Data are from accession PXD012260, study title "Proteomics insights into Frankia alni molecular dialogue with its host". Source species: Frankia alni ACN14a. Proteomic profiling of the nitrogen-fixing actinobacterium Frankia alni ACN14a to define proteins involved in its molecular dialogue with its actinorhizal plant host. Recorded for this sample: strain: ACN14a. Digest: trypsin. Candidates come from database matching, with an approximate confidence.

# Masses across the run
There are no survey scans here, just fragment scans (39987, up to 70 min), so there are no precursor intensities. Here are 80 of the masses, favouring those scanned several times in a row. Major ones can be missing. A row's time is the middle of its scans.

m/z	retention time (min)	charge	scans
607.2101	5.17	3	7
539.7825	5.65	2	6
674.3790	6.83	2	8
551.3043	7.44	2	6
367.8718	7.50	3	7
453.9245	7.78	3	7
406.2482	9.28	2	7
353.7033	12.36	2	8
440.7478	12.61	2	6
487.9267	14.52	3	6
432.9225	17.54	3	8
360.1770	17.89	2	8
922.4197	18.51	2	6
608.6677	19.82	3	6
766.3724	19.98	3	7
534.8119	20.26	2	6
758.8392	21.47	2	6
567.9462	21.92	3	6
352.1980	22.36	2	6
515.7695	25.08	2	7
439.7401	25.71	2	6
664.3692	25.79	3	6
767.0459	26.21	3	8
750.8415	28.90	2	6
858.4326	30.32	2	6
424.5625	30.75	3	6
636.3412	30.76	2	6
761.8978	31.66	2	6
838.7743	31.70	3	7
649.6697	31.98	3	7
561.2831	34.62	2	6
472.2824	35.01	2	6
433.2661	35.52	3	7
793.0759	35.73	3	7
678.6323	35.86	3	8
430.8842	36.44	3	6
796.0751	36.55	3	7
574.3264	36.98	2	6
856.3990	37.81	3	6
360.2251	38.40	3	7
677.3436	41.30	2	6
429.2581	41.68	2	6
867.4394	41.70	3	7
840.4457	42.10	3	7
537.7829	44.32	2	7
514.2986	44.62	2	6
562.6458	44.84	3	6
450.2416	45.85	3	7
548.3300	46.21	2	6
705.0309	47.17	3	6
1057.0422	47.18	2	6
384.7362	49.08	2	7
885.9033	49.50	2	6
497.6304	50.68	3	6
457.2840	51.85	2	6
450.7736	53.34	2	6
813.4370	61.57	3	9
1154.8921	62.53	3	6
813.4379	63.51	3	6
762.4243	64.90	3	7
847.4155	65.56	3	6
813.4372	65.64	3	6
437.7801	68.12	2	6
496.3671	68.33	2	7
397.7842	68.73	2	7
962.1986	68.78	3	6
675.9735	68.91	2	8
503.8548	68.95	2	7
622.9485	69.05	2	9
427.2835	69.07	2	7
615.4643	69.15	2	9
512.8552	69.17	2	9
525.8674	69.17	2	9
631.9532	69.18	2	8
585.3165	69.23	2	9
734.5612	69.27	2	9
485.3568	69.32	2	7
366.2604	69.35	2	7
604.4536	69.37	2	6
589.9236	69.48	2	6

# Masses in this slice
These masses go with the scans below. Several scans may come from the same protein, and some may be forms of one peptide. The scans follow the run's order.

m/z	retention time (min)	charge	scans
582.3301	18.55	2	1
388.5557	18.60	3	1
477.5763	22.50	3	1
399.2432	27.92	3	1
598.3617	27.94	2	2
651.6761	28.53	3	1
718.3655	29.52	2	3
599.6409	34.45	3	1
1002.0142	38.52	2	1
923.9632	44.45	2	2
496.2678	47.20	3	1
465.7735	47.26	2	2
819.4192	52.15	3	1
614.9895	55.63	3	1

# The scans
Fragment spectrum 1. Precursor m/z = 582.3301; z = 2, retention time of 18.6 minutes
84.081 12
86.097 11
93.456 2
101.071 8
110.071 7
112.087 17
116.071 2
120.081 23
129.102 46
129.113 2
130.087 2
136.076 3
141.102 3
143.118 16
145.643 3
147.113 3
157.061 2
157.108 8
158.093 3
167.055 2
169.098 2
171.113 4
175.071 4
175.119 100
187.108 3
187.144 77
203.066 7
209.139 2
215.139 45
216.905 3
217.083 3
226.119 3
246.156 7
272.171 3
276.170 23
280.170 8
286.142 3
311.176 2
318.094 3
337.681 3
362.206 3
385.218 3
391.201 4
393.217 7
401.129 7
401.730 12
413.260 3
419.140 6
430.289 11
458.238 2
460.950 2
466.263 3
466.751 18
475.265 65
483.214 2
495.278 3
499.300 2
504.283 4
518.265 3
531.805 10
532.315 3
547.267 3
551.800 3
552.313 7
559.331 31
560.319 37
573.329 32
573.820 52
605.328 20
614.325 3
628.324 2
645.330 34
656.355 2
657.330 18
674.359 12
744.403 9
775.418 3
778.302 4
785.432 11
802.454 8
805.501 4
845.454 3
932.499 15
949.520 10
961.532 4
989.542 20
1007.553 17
Top candidate: TLFKDEVRR (99%)
Marked peaks:
- y1, 175.12
- y3, 430.29
- y4, 559.33
- y4²⁺, 280.17
- y5, 674.36
- y5²⁺, 337.68
- y6, 802.45
- y6²⁺, 401.73
- y7, 949.52
- y7²⁺, 475.27
- y8²⁺, 531.81
- b2, 215.14
- b3, 362.21
- b5, 605.33
- b8, 989.54
- b8²⁺, 495.28
- y1-H2O, 157.11
- y1-NH3, 158.09
- y3-NH3, 413.26
- y5-H2O, 656.36
- y5-NH3, 657.33
- y6-NH3, 785.43
- y6-NH3²⁺, 393.22
- y7-NH3, 932.50
- y7-H2O²⁺, 466.26
- y7-NH3²⁺, 466.75
- a2, 187.14
- parent-H2O²⁺, 573.33
- parent-NH3²⁺, 573.82
- FK internal, 276.17
- EVR internal, 385.22
- FKD internal, 391.20
- LFKD internal, 504.28
- Imm-K-NH3, 84.08
- Imm-L/I, 86.10
- Imm-R-NH3, 112.09
- Imm-F, 120.08
- Imm-R, 129.11
Another precursor seems to contribute: SDDTVGENVAR, 2+, precursor 581.77. Ions: b2 203.07, y2 246.16, b3 318.09, b4 419.14, y6 645.33, y7 744.40, y8 845.45

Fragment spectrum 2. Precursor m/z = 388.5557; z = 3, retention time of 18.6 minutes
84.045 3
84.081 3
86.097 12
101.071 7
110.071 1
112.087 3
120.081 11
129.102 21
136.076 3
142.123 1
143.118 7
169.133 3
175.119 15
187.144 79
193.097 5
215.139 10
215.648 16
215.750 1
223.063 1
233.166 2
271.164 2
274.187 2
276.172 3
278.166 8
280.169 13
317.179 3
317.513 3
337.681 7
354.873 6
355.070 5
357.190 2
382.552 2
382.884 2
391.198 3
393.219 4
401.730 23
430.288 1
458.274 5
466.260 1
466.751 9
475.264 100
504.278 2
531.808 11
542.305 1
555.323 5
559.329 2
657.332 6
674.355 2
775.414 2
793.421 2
Same neutral mass as scan 1, at another charge and at about the same time. Shared peaks include that scan's y3, y4, y4²⁺, y5, y5²⁺, y6²⁺, y7²⁺ and y8²⁺.
Top candidate: TLFKDEVRR (99%)
Marked peaks:
- y1, 175.12
- y3, 430.29
- y3²⁺, 215.65
- y4, 559.33
- y4²⁺, 280.17
- y5, 674.36
- y5²⁺, 337.68
- y6²⁺, 401.73
- y7²⁺, 475.26
- y7³⁺, 317.18
- y8²⁺, 531.81
- y8³⁺, 354.87
- b2, 215.14
- y4-NH3, 542.31
- y4-H2O²⁺, 271.16
- y5-NH3, 657.33
- y6-NH3²⁺, 393.22
- y7-H2O²⁺, 466.26
- y7-NH3²⁺, 466.75
- a2, 187.14
- parent-H2O³⁺, 382.55
- parent-NH3³⁺, 382.88
- FK internal, 276.17
- FKD internal, 391.20
- LFKD internal, 504.28
- Imm-E-H2O, 84.05
- Imm-K-NH3, 84.08
- Imm-L/I, 86.10
- Imm-R-NH3, 112.09
- Imm-F, 120.08
- y7³⁺ iso1, 317.51

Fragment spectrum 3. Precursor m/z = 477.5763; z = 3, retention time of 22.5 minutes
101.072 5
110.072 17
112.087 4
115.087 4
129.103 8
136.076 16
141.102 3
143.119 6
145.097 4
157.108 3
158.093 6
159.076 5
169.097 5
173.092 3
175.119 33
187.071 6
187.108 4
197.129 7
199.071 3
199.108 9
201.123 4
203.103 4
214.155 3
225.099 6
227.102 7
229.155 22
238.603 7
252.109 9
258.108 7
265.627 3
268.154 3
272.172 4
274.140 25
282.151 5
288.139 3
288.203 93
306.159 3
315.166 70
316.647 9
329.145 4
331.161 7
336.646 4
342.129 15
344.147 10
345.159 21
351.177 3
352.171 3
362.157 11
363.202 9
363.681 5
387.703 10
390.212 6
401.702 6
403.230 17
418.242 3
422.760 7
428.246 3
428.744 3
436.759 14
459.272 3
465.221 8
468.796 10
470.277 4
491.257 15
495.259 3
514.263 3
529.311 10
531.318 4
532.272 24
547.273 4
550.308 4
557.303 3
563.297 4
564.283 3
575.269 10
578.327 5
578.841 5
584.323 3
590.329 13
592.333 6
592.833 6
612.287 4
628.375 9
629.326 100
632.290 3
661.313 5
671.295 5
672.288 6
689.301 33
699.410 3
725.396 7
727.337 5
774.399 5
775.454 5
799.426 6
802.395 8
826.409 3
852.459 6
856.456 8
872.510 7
Top candidate: SHHNVGGLPEDLR (99%)
Marked peaks:
- y1, 175.12
- y2, 288.20
- y3, 403.23
- y4, 532.27
- y5, 629.33
- y5²⁺, 315.17
- y7, 799.43
- y8, 856.46
- b2, 225.10
- b3, 362.16
- b4²⁺, 238.60
- b5, 575.27
- b5²⁺, 288.14
- b6, 632.29
- b6²⁺, 316.65
- b7²⁺, 345.16
- b8, 802.40
- b8²⁺, 401.70
- y1-H2O, 157.11
- y1-NH3, 158.09
- y4-H2O, 514.26
- y5-H2O²⁺, 306.16
- b3-H2O, 344.15
- b7-H2O, 671.30
- b7-NH3, 672.29
- b7-NH3²⁺, 336.65
- a5, 547.27
- a8, 774.40
- PE-CO internal, 199.11
- PE internal, 227.10
- HN internal, 252.11
- PED internal, 342.13
- HNV internal, 351.18
- Imm-H, 110.07
- Imm-R-NH3, 112.09

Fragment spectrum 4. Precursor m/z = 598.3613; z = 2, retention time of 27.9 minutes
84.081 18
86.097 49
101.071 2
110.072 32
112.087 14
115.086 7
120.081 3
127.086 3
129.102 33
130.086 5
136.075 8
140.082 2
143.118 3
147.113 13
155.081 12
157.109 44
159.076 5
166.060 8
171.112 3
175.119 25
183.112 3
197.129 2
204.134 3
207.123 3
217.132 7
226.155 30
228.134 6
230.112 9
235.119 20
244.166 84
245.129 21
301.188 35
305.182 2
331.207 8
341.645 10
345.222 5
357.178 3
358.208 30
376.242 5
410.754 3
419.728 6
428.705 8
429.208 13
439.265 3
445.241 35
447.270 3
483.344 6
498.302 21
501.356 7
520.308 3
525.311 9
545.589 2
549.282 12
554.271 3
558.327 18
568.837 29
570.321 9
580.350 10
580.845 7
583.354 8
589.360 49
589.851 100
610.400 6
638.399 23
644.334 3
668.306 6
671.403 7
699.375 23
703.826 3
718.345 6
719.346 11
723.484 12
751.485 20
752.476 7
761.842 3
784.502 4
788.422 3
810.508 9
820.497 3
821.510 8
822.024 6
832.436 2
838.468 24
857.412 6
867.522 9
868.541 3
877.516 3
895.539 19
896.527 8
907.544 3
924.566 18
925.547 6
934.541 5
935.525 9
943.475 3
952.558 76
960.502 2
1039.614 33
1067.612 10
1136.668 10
Top candidate: RPSALILSGGPK (99%)
Marked peaks:
- y1, 147.11
- y2, 244.17
- y3, 301.19
- y4, 358.21
- y5, 445.24
- y6, 558.33
- y7, 671.40
- y8, 784.50
- y11, 1039.61
- y11²⁺, 520.31
- b5, 525.31
- b6, 638.40
- b7, 751.49
- b7²⁺, 376.24
- b9, 895.54
- b10, 952.56
- y1-H2O, 129.10
- y1-NH3, 130.09
- y2-H2O, 226.16
- y10-NH3, 925.55
- b8-H2O, 820.50
- b8-H2O²⁺, 410.75
- b9-H2O, 877.52
- b9-H2O²⁺, 439.27
- b10-H2O, 934.54
- b10-NH3, 935.53
- a6, 610.40
- a7, 723.48
- a10, 924.57
- parent-H2O²⁺, 589.36
- parent-NH3²⁺, 589.85
- GP-CO internal, 127.09
- GP internal, 155.08
- SA internal, 159.08
- Imm-K-NH3, 84.08
- Imm-L/I, 86.10
- Imm-R-NH3, 112.09

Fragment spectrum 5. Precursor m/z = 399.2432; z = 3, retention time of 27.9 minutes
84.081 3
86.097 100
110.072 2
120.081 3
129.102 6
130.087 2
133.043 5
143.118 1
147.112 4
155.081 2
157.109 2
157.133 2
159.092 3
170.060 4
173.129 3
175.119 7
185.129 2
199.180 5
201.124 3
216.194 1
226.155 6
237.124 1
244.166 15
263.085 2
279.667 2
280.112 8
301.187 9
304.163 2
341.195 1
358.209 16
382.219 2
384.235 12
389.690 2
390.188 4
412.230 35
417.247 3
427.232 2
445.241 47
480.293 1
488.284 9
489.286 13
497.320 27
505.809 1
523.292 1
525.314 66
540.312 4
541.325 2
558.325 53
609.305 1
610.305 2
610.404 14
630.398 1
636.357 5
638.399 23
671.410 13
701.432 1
The same neutral mass as scan 4, in a different charge state and at about the same time. Recurring here: that scan's b6, y1, y2, y3, y4, y5, y6 and y7.
Top candidate: RPSALILSGGPK (99%)
Marked peaks:
- y1, 147.11
- y2, 244.17
- y3, 301.19
- y4, 358.21
- y5, 445.24
- y6, 558.33
- y6²⁺, 279.67
- y7, 671.41
- b3, 341.20
- b4, 412.23
- b5, 525.31
- b6, 638.40
- y1-H2O, 129.10
- y1-NH3, 130.09
- y2-H2O, 226.16
- y5-H2O, 427.23
- y6-H2O, 540.31
- y8-NH3²⁺, 384.24
- a5, 497.32
- a6, 610.40
- GP internal, 155.08
- AL-CO internal, 157.13
- LS-CO internal, 173.13
- AL internal, 185.13
- LS internal, 201.12
- Imm-K-NH3, 84.08
- Imm-L/I, 86.10

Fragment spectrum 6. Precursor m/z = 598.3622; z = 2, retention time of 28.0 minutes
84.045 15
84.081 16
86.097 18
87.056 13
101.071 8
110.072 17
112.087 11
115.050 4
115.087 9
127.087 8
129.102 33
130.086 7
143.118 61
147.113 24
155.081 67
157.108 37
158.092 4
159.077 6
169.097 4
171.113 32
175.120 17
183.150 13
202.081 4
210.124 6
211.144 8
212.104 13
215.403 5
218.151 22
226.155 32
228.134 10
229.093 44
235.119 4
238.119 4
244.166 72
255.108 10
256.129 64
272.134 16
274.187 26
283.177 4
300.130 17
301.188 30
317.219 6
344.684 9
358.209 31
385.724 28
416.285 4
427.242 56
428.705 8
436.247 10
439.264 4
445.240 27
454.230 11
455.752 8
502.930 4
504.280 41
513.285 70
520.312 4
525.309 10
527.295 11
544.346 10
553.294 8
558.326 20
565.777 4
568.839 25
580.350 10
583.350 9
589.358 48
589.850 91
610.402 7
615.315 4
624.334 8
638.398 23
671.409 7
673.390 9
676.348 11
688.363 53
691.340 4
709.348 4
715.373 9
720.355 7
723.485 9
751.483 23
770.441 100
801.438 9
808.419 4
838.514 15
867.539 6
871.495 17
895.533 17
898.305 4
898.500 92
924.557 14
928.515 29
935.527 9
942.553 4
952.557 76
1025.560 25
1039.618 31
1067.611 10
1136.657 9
The same precursor as scan 4 and at about the same time. Shared peaks include that scan's y2, y3, y4, y5, y6, y7, y11 and y11²⁺.
Top candidate: RPSALILSGGPK (99%)
Marked peaks:
- y1, 147.11
- y2, 244.17
- y3, 301.19
- y4, 358.21
- y5, 445.24
- y6, 558.33
- y7, 671.41
- y10, 942.55
- y11, 1039.62
- y11²⁺, 520.31
- b5, 525.31
- b6, 638.40
- b7, 751.48
- b8, 838.51
- b9, 895.53
- b10, 952.56
- y1-H2O, 129.10
- y1-NH3, 130.09
- y2-H2O, 226.16
- y3-H2O, 283.18
- y10-H2O, 924.56
- b9-H2O²⁺, 439.26
- b10-NH3, 935.53
- a6, 610.40
- a7, 723.49
- a9, 867.54
- parent-H2O²⁺, 589.36
- parent-NH3²⁺, 589.85
- SGG internal, 202.08
- GGP internal, 212.10
- PSA-H2O internal, 238.12
- PSA internal, 256.13
- Imm-K-NH3, 84.08
- Imm-L/I, 86.10
- Imm-R-NH3, 112.09
Another precursor seems to contribute: AVPGTPEQVVAK, 2+, precursor 598.34. Ions: b2 171.11, y2 218.15, y3 317.22, y4 416.29, y5 544.35, y6 673.39, y7 770.44, y9 928.52, y10 1025.56

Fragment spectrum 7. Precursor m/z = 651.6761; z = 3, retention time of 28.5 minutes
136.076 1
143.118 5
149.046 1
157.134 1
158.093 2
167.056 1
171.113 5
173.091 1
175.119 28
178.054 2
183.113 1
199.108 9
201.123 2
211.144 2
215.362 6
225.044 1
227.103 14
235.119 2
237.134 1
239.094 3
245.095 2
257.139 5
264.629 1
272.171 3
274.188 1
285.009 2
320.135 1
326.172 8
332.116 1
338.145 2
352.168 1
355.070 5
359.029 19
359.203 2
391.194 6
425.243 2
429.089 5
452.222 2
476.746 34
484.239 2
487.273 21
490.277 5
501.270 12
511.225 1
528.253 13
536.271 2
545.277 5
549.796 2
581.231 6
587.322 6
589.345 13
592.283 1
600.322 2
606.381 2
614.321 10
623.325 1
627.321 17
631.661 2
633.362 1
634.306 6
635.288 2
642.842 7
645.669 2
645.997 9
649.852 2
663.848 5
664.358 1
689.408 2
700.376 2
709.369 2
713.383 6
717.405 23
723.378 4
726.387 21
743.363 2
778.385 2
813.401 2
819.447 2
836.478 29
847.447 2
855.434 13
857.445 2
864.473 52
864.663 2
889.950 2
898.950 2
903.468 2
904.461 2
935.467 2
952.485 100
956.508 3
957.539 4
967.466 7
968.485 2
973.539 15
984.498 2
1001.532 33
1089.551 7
Top candidate: RLYGVQFHPEVVHSER (99%)
Marked peaks:
- y1, 175.12
- y3, 391.19
- y4, 528.25
- y4²⁺, 264.63
- y5, 627.32
- y6, 726.39
- y7, 855.43
- y8, 952.49
- y8²⁺, 476.75
- y9, 1089.55
- y9²⁺, 545.28
- y15²⁺, 898.95
- b4, 490.28
- b5, 589.35
- b6, 717.41
- b6²⁺, 359.20
- b7, 864.47
- b8, 1001.53
- b8²⁺, 501.27
- b9²⁺, 549.80
- b10²⁺, 614.32
- b11²⁺, 663.85
- b12²⁺, 713.38
- b15²⁺, 889.95
- y1-NH3, 158.09
- y4-NH3, 511.23
- y6-NH3, 709.37
- y8-NH3, 935.47
- y9-H2O²⁺, 536.27
- b6-NH3, 700.38
- b7-NH3, 847.45
- b8-NH3, 984.50
- a6, 689.41
- a7, 836.48
- a8, 973.54
- parent-H2O³⁺, 645.67
- parent-NH3³⁺, 646.00
- PE-CO internal, 199.11
- PE internal, 227.10
- HP internal, 235.12
- VH internal, 237.13
- PEV internal, 326.17
- PEVV internal, 425.24
- Imm-Y, 136.08

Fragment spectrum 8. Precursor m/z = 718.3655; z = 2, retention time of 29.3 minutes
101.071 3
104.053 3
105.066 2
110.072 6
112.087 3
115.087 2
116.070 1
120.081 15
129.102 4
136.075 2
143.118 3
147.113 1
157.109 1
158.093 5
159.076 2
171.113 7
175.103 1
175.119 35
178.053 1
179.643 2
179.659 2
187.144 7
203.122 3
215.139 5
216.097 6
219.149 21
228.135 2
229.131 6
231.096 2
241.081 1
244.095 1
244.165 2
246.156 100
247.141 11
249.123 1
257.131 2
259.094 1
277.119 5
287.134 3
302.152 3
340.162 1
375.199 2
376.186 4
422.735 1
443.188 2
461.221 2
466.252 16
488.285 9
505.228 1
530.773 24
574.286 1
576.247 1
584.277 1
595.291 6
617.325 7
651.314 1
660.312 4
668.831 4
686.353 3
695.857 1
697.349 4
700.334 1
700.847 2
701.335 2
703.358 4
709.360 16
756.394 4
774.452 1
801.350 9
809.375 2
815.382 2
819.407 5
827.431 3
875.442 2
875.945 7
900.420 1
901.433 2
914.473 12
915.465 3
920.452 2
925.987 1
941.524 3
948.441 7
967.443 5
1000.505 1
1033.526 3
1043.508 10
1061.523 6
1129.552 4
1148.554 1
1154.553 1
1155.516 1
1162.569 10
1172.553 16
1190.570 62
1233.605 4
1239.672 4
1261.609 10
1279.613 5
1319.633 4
Top candidate: VFEESARELEAR (99%)
Marked peaks:
- y1, 175.12
- y2, 246.16
- y3, 375.20
- y4, 488.29
- y5, 617.33
- y7²⁺, 422.74
- y8²⁺, 466.25
- y9²⁺, 530.77
- y10²⁺, 595.29
- y11²⁺, 668.83
- b2, 247.14
- b3, 376.19
- b4, 505.23
- b7, 819.41
- b8, 948.44
- b9, 1061.52
- b10, 1190.57
- b11, 1261.61
- y1-H2O, 157.11
- y1-NH3, 158.09
- y6-NH3, 756.39
- y7-NH3, 827.43
- y8-NH3, 914.47
- y11-NH3, 1319.63
- y11-NH3²⁺, 660.31
- b2-H2O, 229.13
- b9-H2O, 1043.51
- b10-H2O, 1172.55
- a2, 219.15
- a8, 920.45
- a9, 1033.53
- a10, 1162.57
- a11, 1233.61
- parent-H2O²⁺, 709.36
- SA internal, 159.08
- EE-CO internal, 231.10
- EE-H2O internal, 241.08
- FE-CO internal, 249.12
- EE internal, 259.09
- FE internal, 277.12
- Imm-R-NH3, 112.09
- Imm-F, 120.08

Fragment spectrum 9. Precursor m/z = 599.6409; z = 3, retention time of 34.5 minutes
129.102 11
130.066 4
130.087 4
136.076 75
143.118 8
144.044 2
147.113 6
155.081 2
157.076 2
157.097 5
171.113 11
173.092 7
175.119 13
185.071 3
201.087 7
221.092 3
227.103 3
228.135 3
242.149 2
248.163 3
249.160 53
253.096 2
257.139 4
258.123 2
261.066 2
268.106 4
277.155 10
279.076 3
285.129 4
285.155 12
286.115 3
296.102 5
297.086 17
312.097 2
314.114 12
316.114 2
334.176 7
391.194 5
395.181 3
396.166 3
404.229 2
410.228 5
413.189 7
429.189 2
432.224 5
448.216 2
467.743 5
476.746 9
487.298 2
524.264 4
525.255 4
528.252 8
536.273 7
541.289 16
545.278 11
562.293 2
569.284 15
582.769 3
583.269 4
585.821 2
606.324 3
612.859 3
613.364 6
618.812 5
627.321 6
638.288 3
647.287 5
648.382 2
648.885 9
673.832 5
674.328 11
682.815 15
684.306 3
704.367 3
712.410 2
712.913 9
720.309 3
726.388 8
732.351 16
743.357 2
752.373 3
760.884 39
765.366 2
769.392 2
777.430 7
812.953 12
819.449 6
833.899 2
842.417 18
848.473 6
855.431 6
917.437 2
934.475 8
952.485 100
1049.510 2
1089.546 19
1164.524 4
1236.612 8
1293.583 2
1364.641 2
Against scan 7, this peptide measures about 156.11 Da lighter. Shared peaks include scan 7's y4, y5, y6, y7, y8, y8²⁺, y9 and y9²⁺. Moved by the same mass: scan 7's b4 to 334.18 (b3 here).
Top candidate: LYGVQFHPEVVHSER (99%)
Marked peaks:
- y1, 175.12
- y3, 391.19
- y4, 528.25
- y5, 627.32
- y6, 726.39
- y7, 855.43
- y8, 952.49
- y8²⁺, 476.75
- y9, 1089.55
- y9²⁺, 545.28
- y10, 1236.61
- y10²⁺, 618.81
- y13²⁺, 760.88
- y14²⁺, 842.42
- b2, 277.16
- b3, 334.18
- y8-H2O, 934.48
- y8-H2O²⁺, 467.74
- y11-H2O²⁺, 673.83
- y11-NH3²⁺, 674.33
- y13-NH3²⁺, 752.37
- y14-NH3²⁺, 833.90
- a2, 249.16
- GV-CO internal, 129.10
- GV internal, 157.10
- YG internal, 221.09
- PE internal, 227.10
- VQ internal, 228.14
- GVQ internal, 285.16
- GVQF internal, 432.22
- YGVQ internal, 448.22
- Imm-Y, 136.08

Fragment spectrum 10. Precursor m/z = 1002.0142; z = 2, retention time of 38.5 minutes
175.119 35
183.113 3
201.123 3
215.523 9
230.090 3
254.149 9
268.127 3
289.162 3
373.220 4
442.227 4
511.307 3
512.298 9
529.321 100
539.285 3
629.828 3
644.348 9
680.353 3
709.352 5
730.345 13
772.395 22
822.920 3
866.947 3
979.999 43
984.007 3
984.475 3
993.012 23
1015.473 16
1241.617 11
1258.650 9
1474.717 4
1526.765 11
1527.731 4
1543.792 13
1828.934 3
Top candidate: VTASTPSTPVAAFEDPTRR (90%)
Marked peaks:
- y1, 175.12
- y4, 529.32
- y5, 644.35
- y11, 1258.65
- y11²⁺, 629.83
- y12²⁺, 680.35
- y14, 1543.79
- y14²⁺, 772.40
- y15²⁺, 822.92
- b2, 201.12
- b15, 1474.72
- y4-H2O, 511.31
- y4-NH3, 512.30
- y11-NH3, 1241.62
- y14-NH3, 1526.77
- b2-H2O, 183.11
- b3-H2O, 254.15
- b5-H2O, 442.23
- b6-H2O, 539.29
- parent-H2O²⁺, 993.01

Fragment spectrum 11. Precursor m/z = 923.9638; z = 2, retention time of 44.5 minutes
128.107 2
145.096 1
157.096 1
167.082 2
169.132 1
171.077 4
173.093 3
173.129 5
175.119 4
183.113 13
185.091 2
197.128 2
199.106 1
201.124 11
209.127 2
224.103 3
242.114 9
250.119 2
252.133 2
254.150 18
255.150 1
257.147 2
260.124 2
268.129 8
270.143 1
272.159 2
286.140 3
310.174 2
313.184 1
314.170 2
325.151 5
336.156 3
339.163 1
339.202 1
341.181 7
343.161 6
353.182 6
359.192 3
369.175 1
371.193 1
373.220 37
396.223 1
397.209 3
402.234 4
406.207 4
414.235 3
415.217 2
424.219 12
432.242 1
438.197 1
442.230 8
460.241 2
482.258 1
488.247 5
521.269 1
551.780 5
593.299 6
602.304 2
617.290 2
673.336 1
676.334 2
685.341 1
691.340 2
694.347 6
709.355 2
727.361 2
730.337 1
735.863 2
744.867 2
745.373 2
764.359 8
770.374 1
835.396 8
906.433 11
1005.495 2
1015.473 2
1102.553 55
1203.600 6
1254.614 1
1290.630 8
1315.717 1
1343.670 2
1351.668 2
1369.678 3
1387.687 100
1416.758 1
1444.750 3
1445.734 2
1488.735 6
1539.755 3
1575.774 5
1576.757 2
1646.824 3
Against scan 10, the neutral mass is about 156.10 Da lighter. Shared peaks include scan 10's b2 and y1. Moved by the same mass, divided by the ion's charge: that scan's y4 to 373.22 (y3 here), y5 to 488.25 (y4 here), y11 to 1102.55 (y10 here), y11²⁺ to 551.78 (y10²⁺ here), y12²⁺ to 602.30 (y11²⁺ here).
Top candidate: VTASTPSTPVAAFEDPTR (99%)
Marked peaks:
- y1, 175.12
- y3, 373.22
- y4, 488.25
- y5, 617.29
- y6, 764.36
- y7, 835.40
- y8, 906.43
- y9, 1005.50
- y10, 1102.55
- y10²⁺, 551.78
- y11, 1203.60
- y11²⁺, 602.30
- y12, 1290.63
- y13, 1387.69
- y13²⁺, 694.35
- y14, 1488.74
- y14²⁺, 744.87
- y15, 1575.77
- b2, 201.12
- b3, 272.16
- b4, 359.19
- b5, 460.24
- b8, 745.37
- y11-H2O²⁺, 593.30
- y13-H2O, 1369.68
- y13-H2O²⁺, 685.34
- y14-H2O²⁺, 735.86
- b2-H2O, 183.11
- b3-H2O, 254.15
- b4-H2O, 341.18
- b5-H2O, 442.23
- b8-H2O, 727.36
- a2, 173.13
- TA-CO internal, 145.10
- PS-CO internal, 157.10
- PS-H2O internal, 167.08
- PV-CO internal, 169.13
- TA internal, 173.09
- PS internal, 185.09
- PV internal, 197.13
- TP internal, 199.11
- TAS-H2O internal, 242.11
- TAS internal, 260.12
- STP-H2O internal, 268.13
- STP internal, 286.14
- PVAA internal, 339.20
- PSTPV internal, 482.26

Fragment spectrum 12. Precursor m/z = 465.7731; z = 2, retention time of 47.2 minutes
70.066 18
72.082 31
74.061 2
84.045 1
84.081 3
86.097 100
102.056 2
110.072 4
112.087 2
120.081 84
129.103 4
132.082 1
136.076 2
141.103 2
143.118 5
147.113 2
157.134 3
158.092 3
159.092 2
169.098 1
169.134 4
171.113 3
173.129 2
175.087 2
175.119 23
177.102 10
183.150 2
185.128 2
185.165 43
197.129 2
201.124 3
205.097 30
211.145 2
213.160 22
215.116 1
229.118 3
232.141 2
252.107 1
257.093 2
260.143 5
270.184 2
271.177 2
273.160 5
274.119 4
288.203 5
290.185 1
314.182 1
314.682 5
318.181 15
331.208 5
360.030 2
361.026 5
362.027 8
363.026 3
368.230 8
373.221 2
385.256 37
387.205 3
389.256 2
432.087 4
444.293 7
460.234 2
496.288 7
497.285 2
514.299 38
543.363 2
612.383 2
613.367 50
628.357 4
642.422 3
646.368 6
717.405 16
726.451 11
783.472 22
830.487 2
Top candidate: FGLVEPLR (99%)
Marked peaks:
- y1, 175.12
- y2, 288.20
- y3, 385.26
- y4, 514.30
- y5, 613.37
- y6, 726.45
- y7, 783.47
- b2, 205.10
- b3, 318.18
- y1-NH3, 158.09
- y2-NH3, 271.18
- y3-NH3, 368.23
- y4-H2O, 496.29
- a2, 177.10
- a3, 290.19
- GL-CO internal, 143.12
- GL internal, 171.11
- PL-CO internal, 183.15
- LV-CO internal, 185.17
- VE-CO internal, 201.12
- PL internal, 211.15
- LV internal, 213.16
- VE internal, 229.12
- GLV internal, 270.18
- Imm-P, 70.07
- Imm-V, 72.08
- Imm-E-H2O, 84.05
- Imm-L/I, 86.10
- Imm-E, 102.06
- Imm-R-NH3, 112.09
- Imm-F, 120.08

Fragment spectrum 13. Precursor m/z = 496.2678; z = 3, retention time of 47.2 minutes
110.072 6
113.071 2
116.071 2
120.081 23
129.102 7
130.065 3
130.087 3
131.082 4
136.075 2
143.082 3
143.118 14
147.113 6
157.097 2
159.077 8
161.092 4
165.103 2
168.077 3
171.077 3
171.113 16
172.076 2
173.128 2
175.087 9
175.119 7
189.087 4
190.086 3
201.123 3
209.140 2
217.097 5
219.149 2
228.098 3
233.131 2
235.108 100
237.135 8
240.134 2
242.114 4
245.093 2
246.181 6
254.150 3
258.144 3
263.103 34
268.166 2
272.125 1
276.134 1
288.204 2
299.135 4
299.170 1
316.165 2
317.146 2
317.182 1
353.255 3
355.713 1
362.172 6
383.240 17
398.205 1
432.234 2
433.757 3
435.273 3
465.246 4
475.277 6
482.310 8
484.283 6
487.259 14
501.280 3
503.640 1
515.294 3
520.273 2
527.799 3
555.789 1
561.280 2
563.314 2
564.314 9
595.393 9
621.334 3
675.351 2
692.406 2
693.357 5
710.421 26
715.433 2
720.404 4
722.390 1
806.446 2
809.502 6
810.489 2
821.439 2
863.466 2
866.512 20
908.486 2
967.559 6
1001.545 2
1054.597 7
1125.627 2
Top candidate: DFVASTGVDLVHVK (99%)
Marked peaks:
- y1, 147.11
- y2, 246.18
- y3, 383.24
- y4, 482.31
- y5, 595.39
- y6, 710.42
- y6²⁺, 355.71
- y8, 866.51
- y8²⁺, 433.76
- y9, 967.56
- y9²⁺, 484.28
- y10, 1054.60
- y10²⁺, 527.80
- y11, 1125.63
- y11²⁺, 563.31
- b2, 263.10
- b3, 362.17
- y1-H2O, 129.10
- y1-NH3, 130.09
- y6-H2O, 692.41
- y9-H2O²⁺, 475.28
- b2-H2O, 245.09
- a2, 235.11
- AS-CO internal, 131.08
- VA-CO internal, 143.12
- GV internal, 157.10
- AS internal, 159.08
- ST-CO internal, 161.09
- ST-H2O internal, 171.08
- VA internal, 171.11
- ST internal, 189.09
- VH-CO internal, 209.14
- VH internal, 237.14
- VAS-H2O internal, 240.13
- VAS internal, 258.14
- GVD internal, 272.13
- ASTG internal, 317.15
- DLVH internal, 465.25
- Imm-H, 110.07
- Imm-F, 120.08

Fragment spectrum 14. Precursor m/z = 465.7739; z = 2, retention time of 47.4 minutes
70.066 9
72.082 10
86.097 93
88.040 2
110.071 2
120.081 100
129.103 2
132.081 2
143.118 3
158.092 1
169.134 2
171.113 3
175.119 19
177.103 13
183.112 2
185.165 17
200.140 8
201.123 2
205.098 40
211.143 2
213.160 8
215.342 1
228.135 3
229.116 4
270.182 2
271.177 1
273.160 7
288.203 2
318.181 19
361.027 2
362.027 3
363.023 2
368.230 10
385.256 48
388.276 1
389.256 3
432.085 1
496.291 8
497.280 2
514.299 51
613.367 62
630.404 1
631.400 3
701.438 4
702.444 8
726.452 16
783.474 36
Same precursor as scan 12 and at about the same time. Recurring here: that scan's b3, y1, y2, y3, y4, y5, y6 and y7.
Top candidate: FGLVEPLR (99%)
Marked peaks:
- y1, 175.12
- y2, 288.20
- y3, 385.26
- y4, 514.30
- y5, 613.37
- y6, 726.45
- y7, 783.47
- b2, 205.10
- b3, 318.18
- y1-NH3, 158.09
- y2-NH3, 271.18
- y3-NH3, 368.23
- y4-H2O, 496.29
- a2, 177.10
- GL-CO internal, 143.12
- GL internal, 171.11
- LV-CO internal, 185.17
- VE-CO internal, 201.12
- PL internal, 211.14
- LV internal, 213.16
- VE internal, 229.12
- GLV internal, 270.18
- Imm-P, 70.07
- Imm-V, 72.08
- Imm-L/I, 86.10
- Imm-F, 120.08

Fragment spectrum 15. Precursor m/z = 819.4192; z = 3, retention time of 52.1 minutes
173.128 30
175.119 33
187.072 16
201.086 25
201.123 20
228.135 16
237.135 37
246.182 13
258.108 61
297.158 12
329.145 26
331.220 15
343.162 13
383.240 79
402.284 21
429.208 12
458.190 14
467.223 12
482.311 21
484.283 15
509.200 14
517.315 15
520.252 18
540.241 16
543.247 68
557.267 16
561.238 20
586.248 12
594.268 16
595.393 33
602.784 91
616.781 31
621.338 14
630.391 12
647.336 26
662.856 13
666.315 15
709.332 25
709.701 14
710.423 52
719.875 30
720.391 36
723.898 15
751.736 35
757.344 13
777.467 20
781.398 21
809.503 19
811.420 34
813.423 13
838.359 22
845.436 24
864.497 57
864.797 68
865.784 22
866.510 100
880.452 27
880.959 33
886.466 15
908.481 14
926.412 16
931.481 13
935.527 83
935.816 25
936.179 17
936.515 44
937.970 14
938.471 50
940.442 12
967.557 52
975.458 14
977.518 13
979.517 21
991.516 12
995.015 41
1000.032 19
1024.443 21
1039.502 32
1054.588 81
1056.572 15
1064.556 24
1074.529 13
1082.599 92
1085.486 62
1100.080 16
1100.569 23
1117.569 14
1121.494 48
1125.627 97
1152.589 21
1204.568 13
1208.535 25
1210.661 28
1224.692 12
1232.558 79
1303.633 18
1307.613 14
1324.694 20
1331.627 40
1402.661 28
Compared with scan 13, the neutral mass is about 969.45 Da heavier. Shared peaks include that scan's y4, y5, y6, y8, y9, y9²⁺, y10 and y11. Shifted by that mass: that scan's b2 to 1232.56 (b11 here), b3 to 1331.63 (b12 here).
Top candidate: AGEAEQVERDFVASTGVDLVHVK (99%)
Marked peaks:
- y2, 246.18
- y3, 383.24
- y4, 482.31
- y5, 595.39
- y6, 710.42
- y8, 866.51
- y9, 967.56
- y9²⁺, 484.28
- y10, 1054.59
- y11, 1125.63
- y12, 1224.69
- y16²⁺, 886.47
- y18²⁺, 1000.03
- y19²⁺, 1064.56
- y20²⁺, 1100.08
- b3, 258.11
- b4, 329.15
- b5, 458.19
- b6, 586.25
- b10, 1085.49
- b10²⁺, 543.25
- b11, 1232.56
- b11²⁺, 616.78
- b12, 1331.63
- b12²⁺, 666.32
- b13, 1402.66
- y18-NH3²⁺, 991.52
- a11, 1204.57
- a12, 1303.63
- parent-H2O³⁺, 813.42
Another precursor seems to contribute: VC(+57.02)TSGNHVALIVSPWESIDC(+57.02)SK, 3+, precursor 820.39. Ions: y4 509.20, y7 838.36, b9 926.41, y8 1024.44, b10 1039.50, y9 1121.49, b11 1152.59

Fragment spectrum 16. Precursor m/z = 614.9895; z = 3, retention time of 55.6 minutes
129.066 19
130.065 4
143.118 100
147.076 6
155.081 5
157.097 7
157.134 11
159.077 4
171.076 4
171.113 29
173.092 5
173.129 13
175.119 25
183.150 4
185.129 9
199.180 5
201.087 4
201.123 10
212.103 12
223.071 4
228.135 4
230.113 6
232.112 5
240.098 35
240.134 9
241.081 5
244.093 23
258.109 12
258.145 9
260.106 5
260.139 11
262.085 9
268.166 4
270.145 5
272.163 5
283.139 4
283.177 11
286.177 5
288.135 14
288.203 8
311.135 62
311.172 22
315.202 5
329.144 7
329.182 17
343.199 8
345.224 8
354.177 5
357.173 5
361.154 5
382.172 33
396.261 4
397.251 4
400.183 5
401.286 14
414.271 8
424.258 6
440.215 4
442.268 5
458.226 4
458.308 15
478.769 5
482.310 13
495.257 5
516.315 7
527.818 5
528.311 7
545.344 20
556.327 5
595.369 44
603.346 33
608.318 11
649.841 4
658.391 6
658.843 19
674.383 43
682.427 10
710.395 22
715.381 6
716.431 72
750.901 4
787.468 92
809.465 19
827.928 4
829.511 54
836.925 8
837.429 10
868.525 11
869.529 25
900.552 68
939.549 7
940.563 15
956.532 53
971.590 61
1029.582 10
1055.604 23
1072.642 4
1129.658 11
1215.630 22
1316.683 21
Top candidate: AVGDALTC(+57.02)VFVDHGLLR (99%)
Marked peaks:
- y1, 175.12
- y2, 288.20
- y3, 401.29
- y4, 458.31
- y5, 595.37
- y6, 710.40
- y7, 809.47
- y8, 956.53
- y8²⁺, 478.77
- y9, 1055.60
- y9²⁺, 528.31
- y10, 1215.63
- y10²⁺, 608.32
- y11, 1316.68
- y11²⁺, 658.84
- y12²⁺, 715.38
- y13²⁺, 750.90
- y15²⁺, 836.93
- b2, 171.11
- b3, 228.14
- y11-H2O²⁺, 649.84
- y15-H2O²⁺, 827.93
- a2, 143.12
- GDA internal, 244.09
- ALT-H2O internal, 268.17
- ALT internal, 286.18
- TC(+57.02)V internal, 361.15
- y15²⁺ iso1, 837.43

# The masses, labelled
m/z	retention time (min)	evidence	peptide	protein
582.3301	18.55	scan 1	TLFKDEVRR	guaA
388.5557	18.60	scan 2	TLFKDEVRR	guaA
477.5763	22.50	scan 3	SHHNVGGLPEDLR	guaA
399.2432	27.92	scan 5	RPSALILSGGPK	guaA
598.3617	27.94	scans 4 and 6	RPSALILSGGPK	guaA
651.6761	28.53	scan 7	RLYGVQFHPEVVHSER	guaA
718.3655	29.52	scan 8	VFEESARELEAR	guaA
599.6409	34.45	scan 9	LYGVQFHPEVVHSER	guaA
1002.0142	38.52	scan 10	VTASTPSTPVAAFEDPTRR	guaA
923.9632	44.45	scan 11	VTASTPSTPVAAFEDPTR	guaA
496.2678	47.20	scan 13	DFVASTGVDLVHVK	guaA
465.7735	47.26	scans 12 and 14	FGLVEPLR	guaA
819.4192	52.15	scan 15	AGEAEQVERDFVASTGVDLVHVK	guaA
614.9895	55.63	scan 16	AVGDALTC(+57.02)VFVDHGLLR	guaA

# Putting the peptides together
- Scans 1, 2, 3, 4, 5, 6, 7, 8, 9, 10, 11, 12, 13, 14, 15 and 16: 12 peptides of GMP synthase [glutamine-hydrolyzing] (guaA, Q0RRK6). These scans cover residues 89-100, 187-220, 281-320, 349-360 and 393-422 of its 562 residues.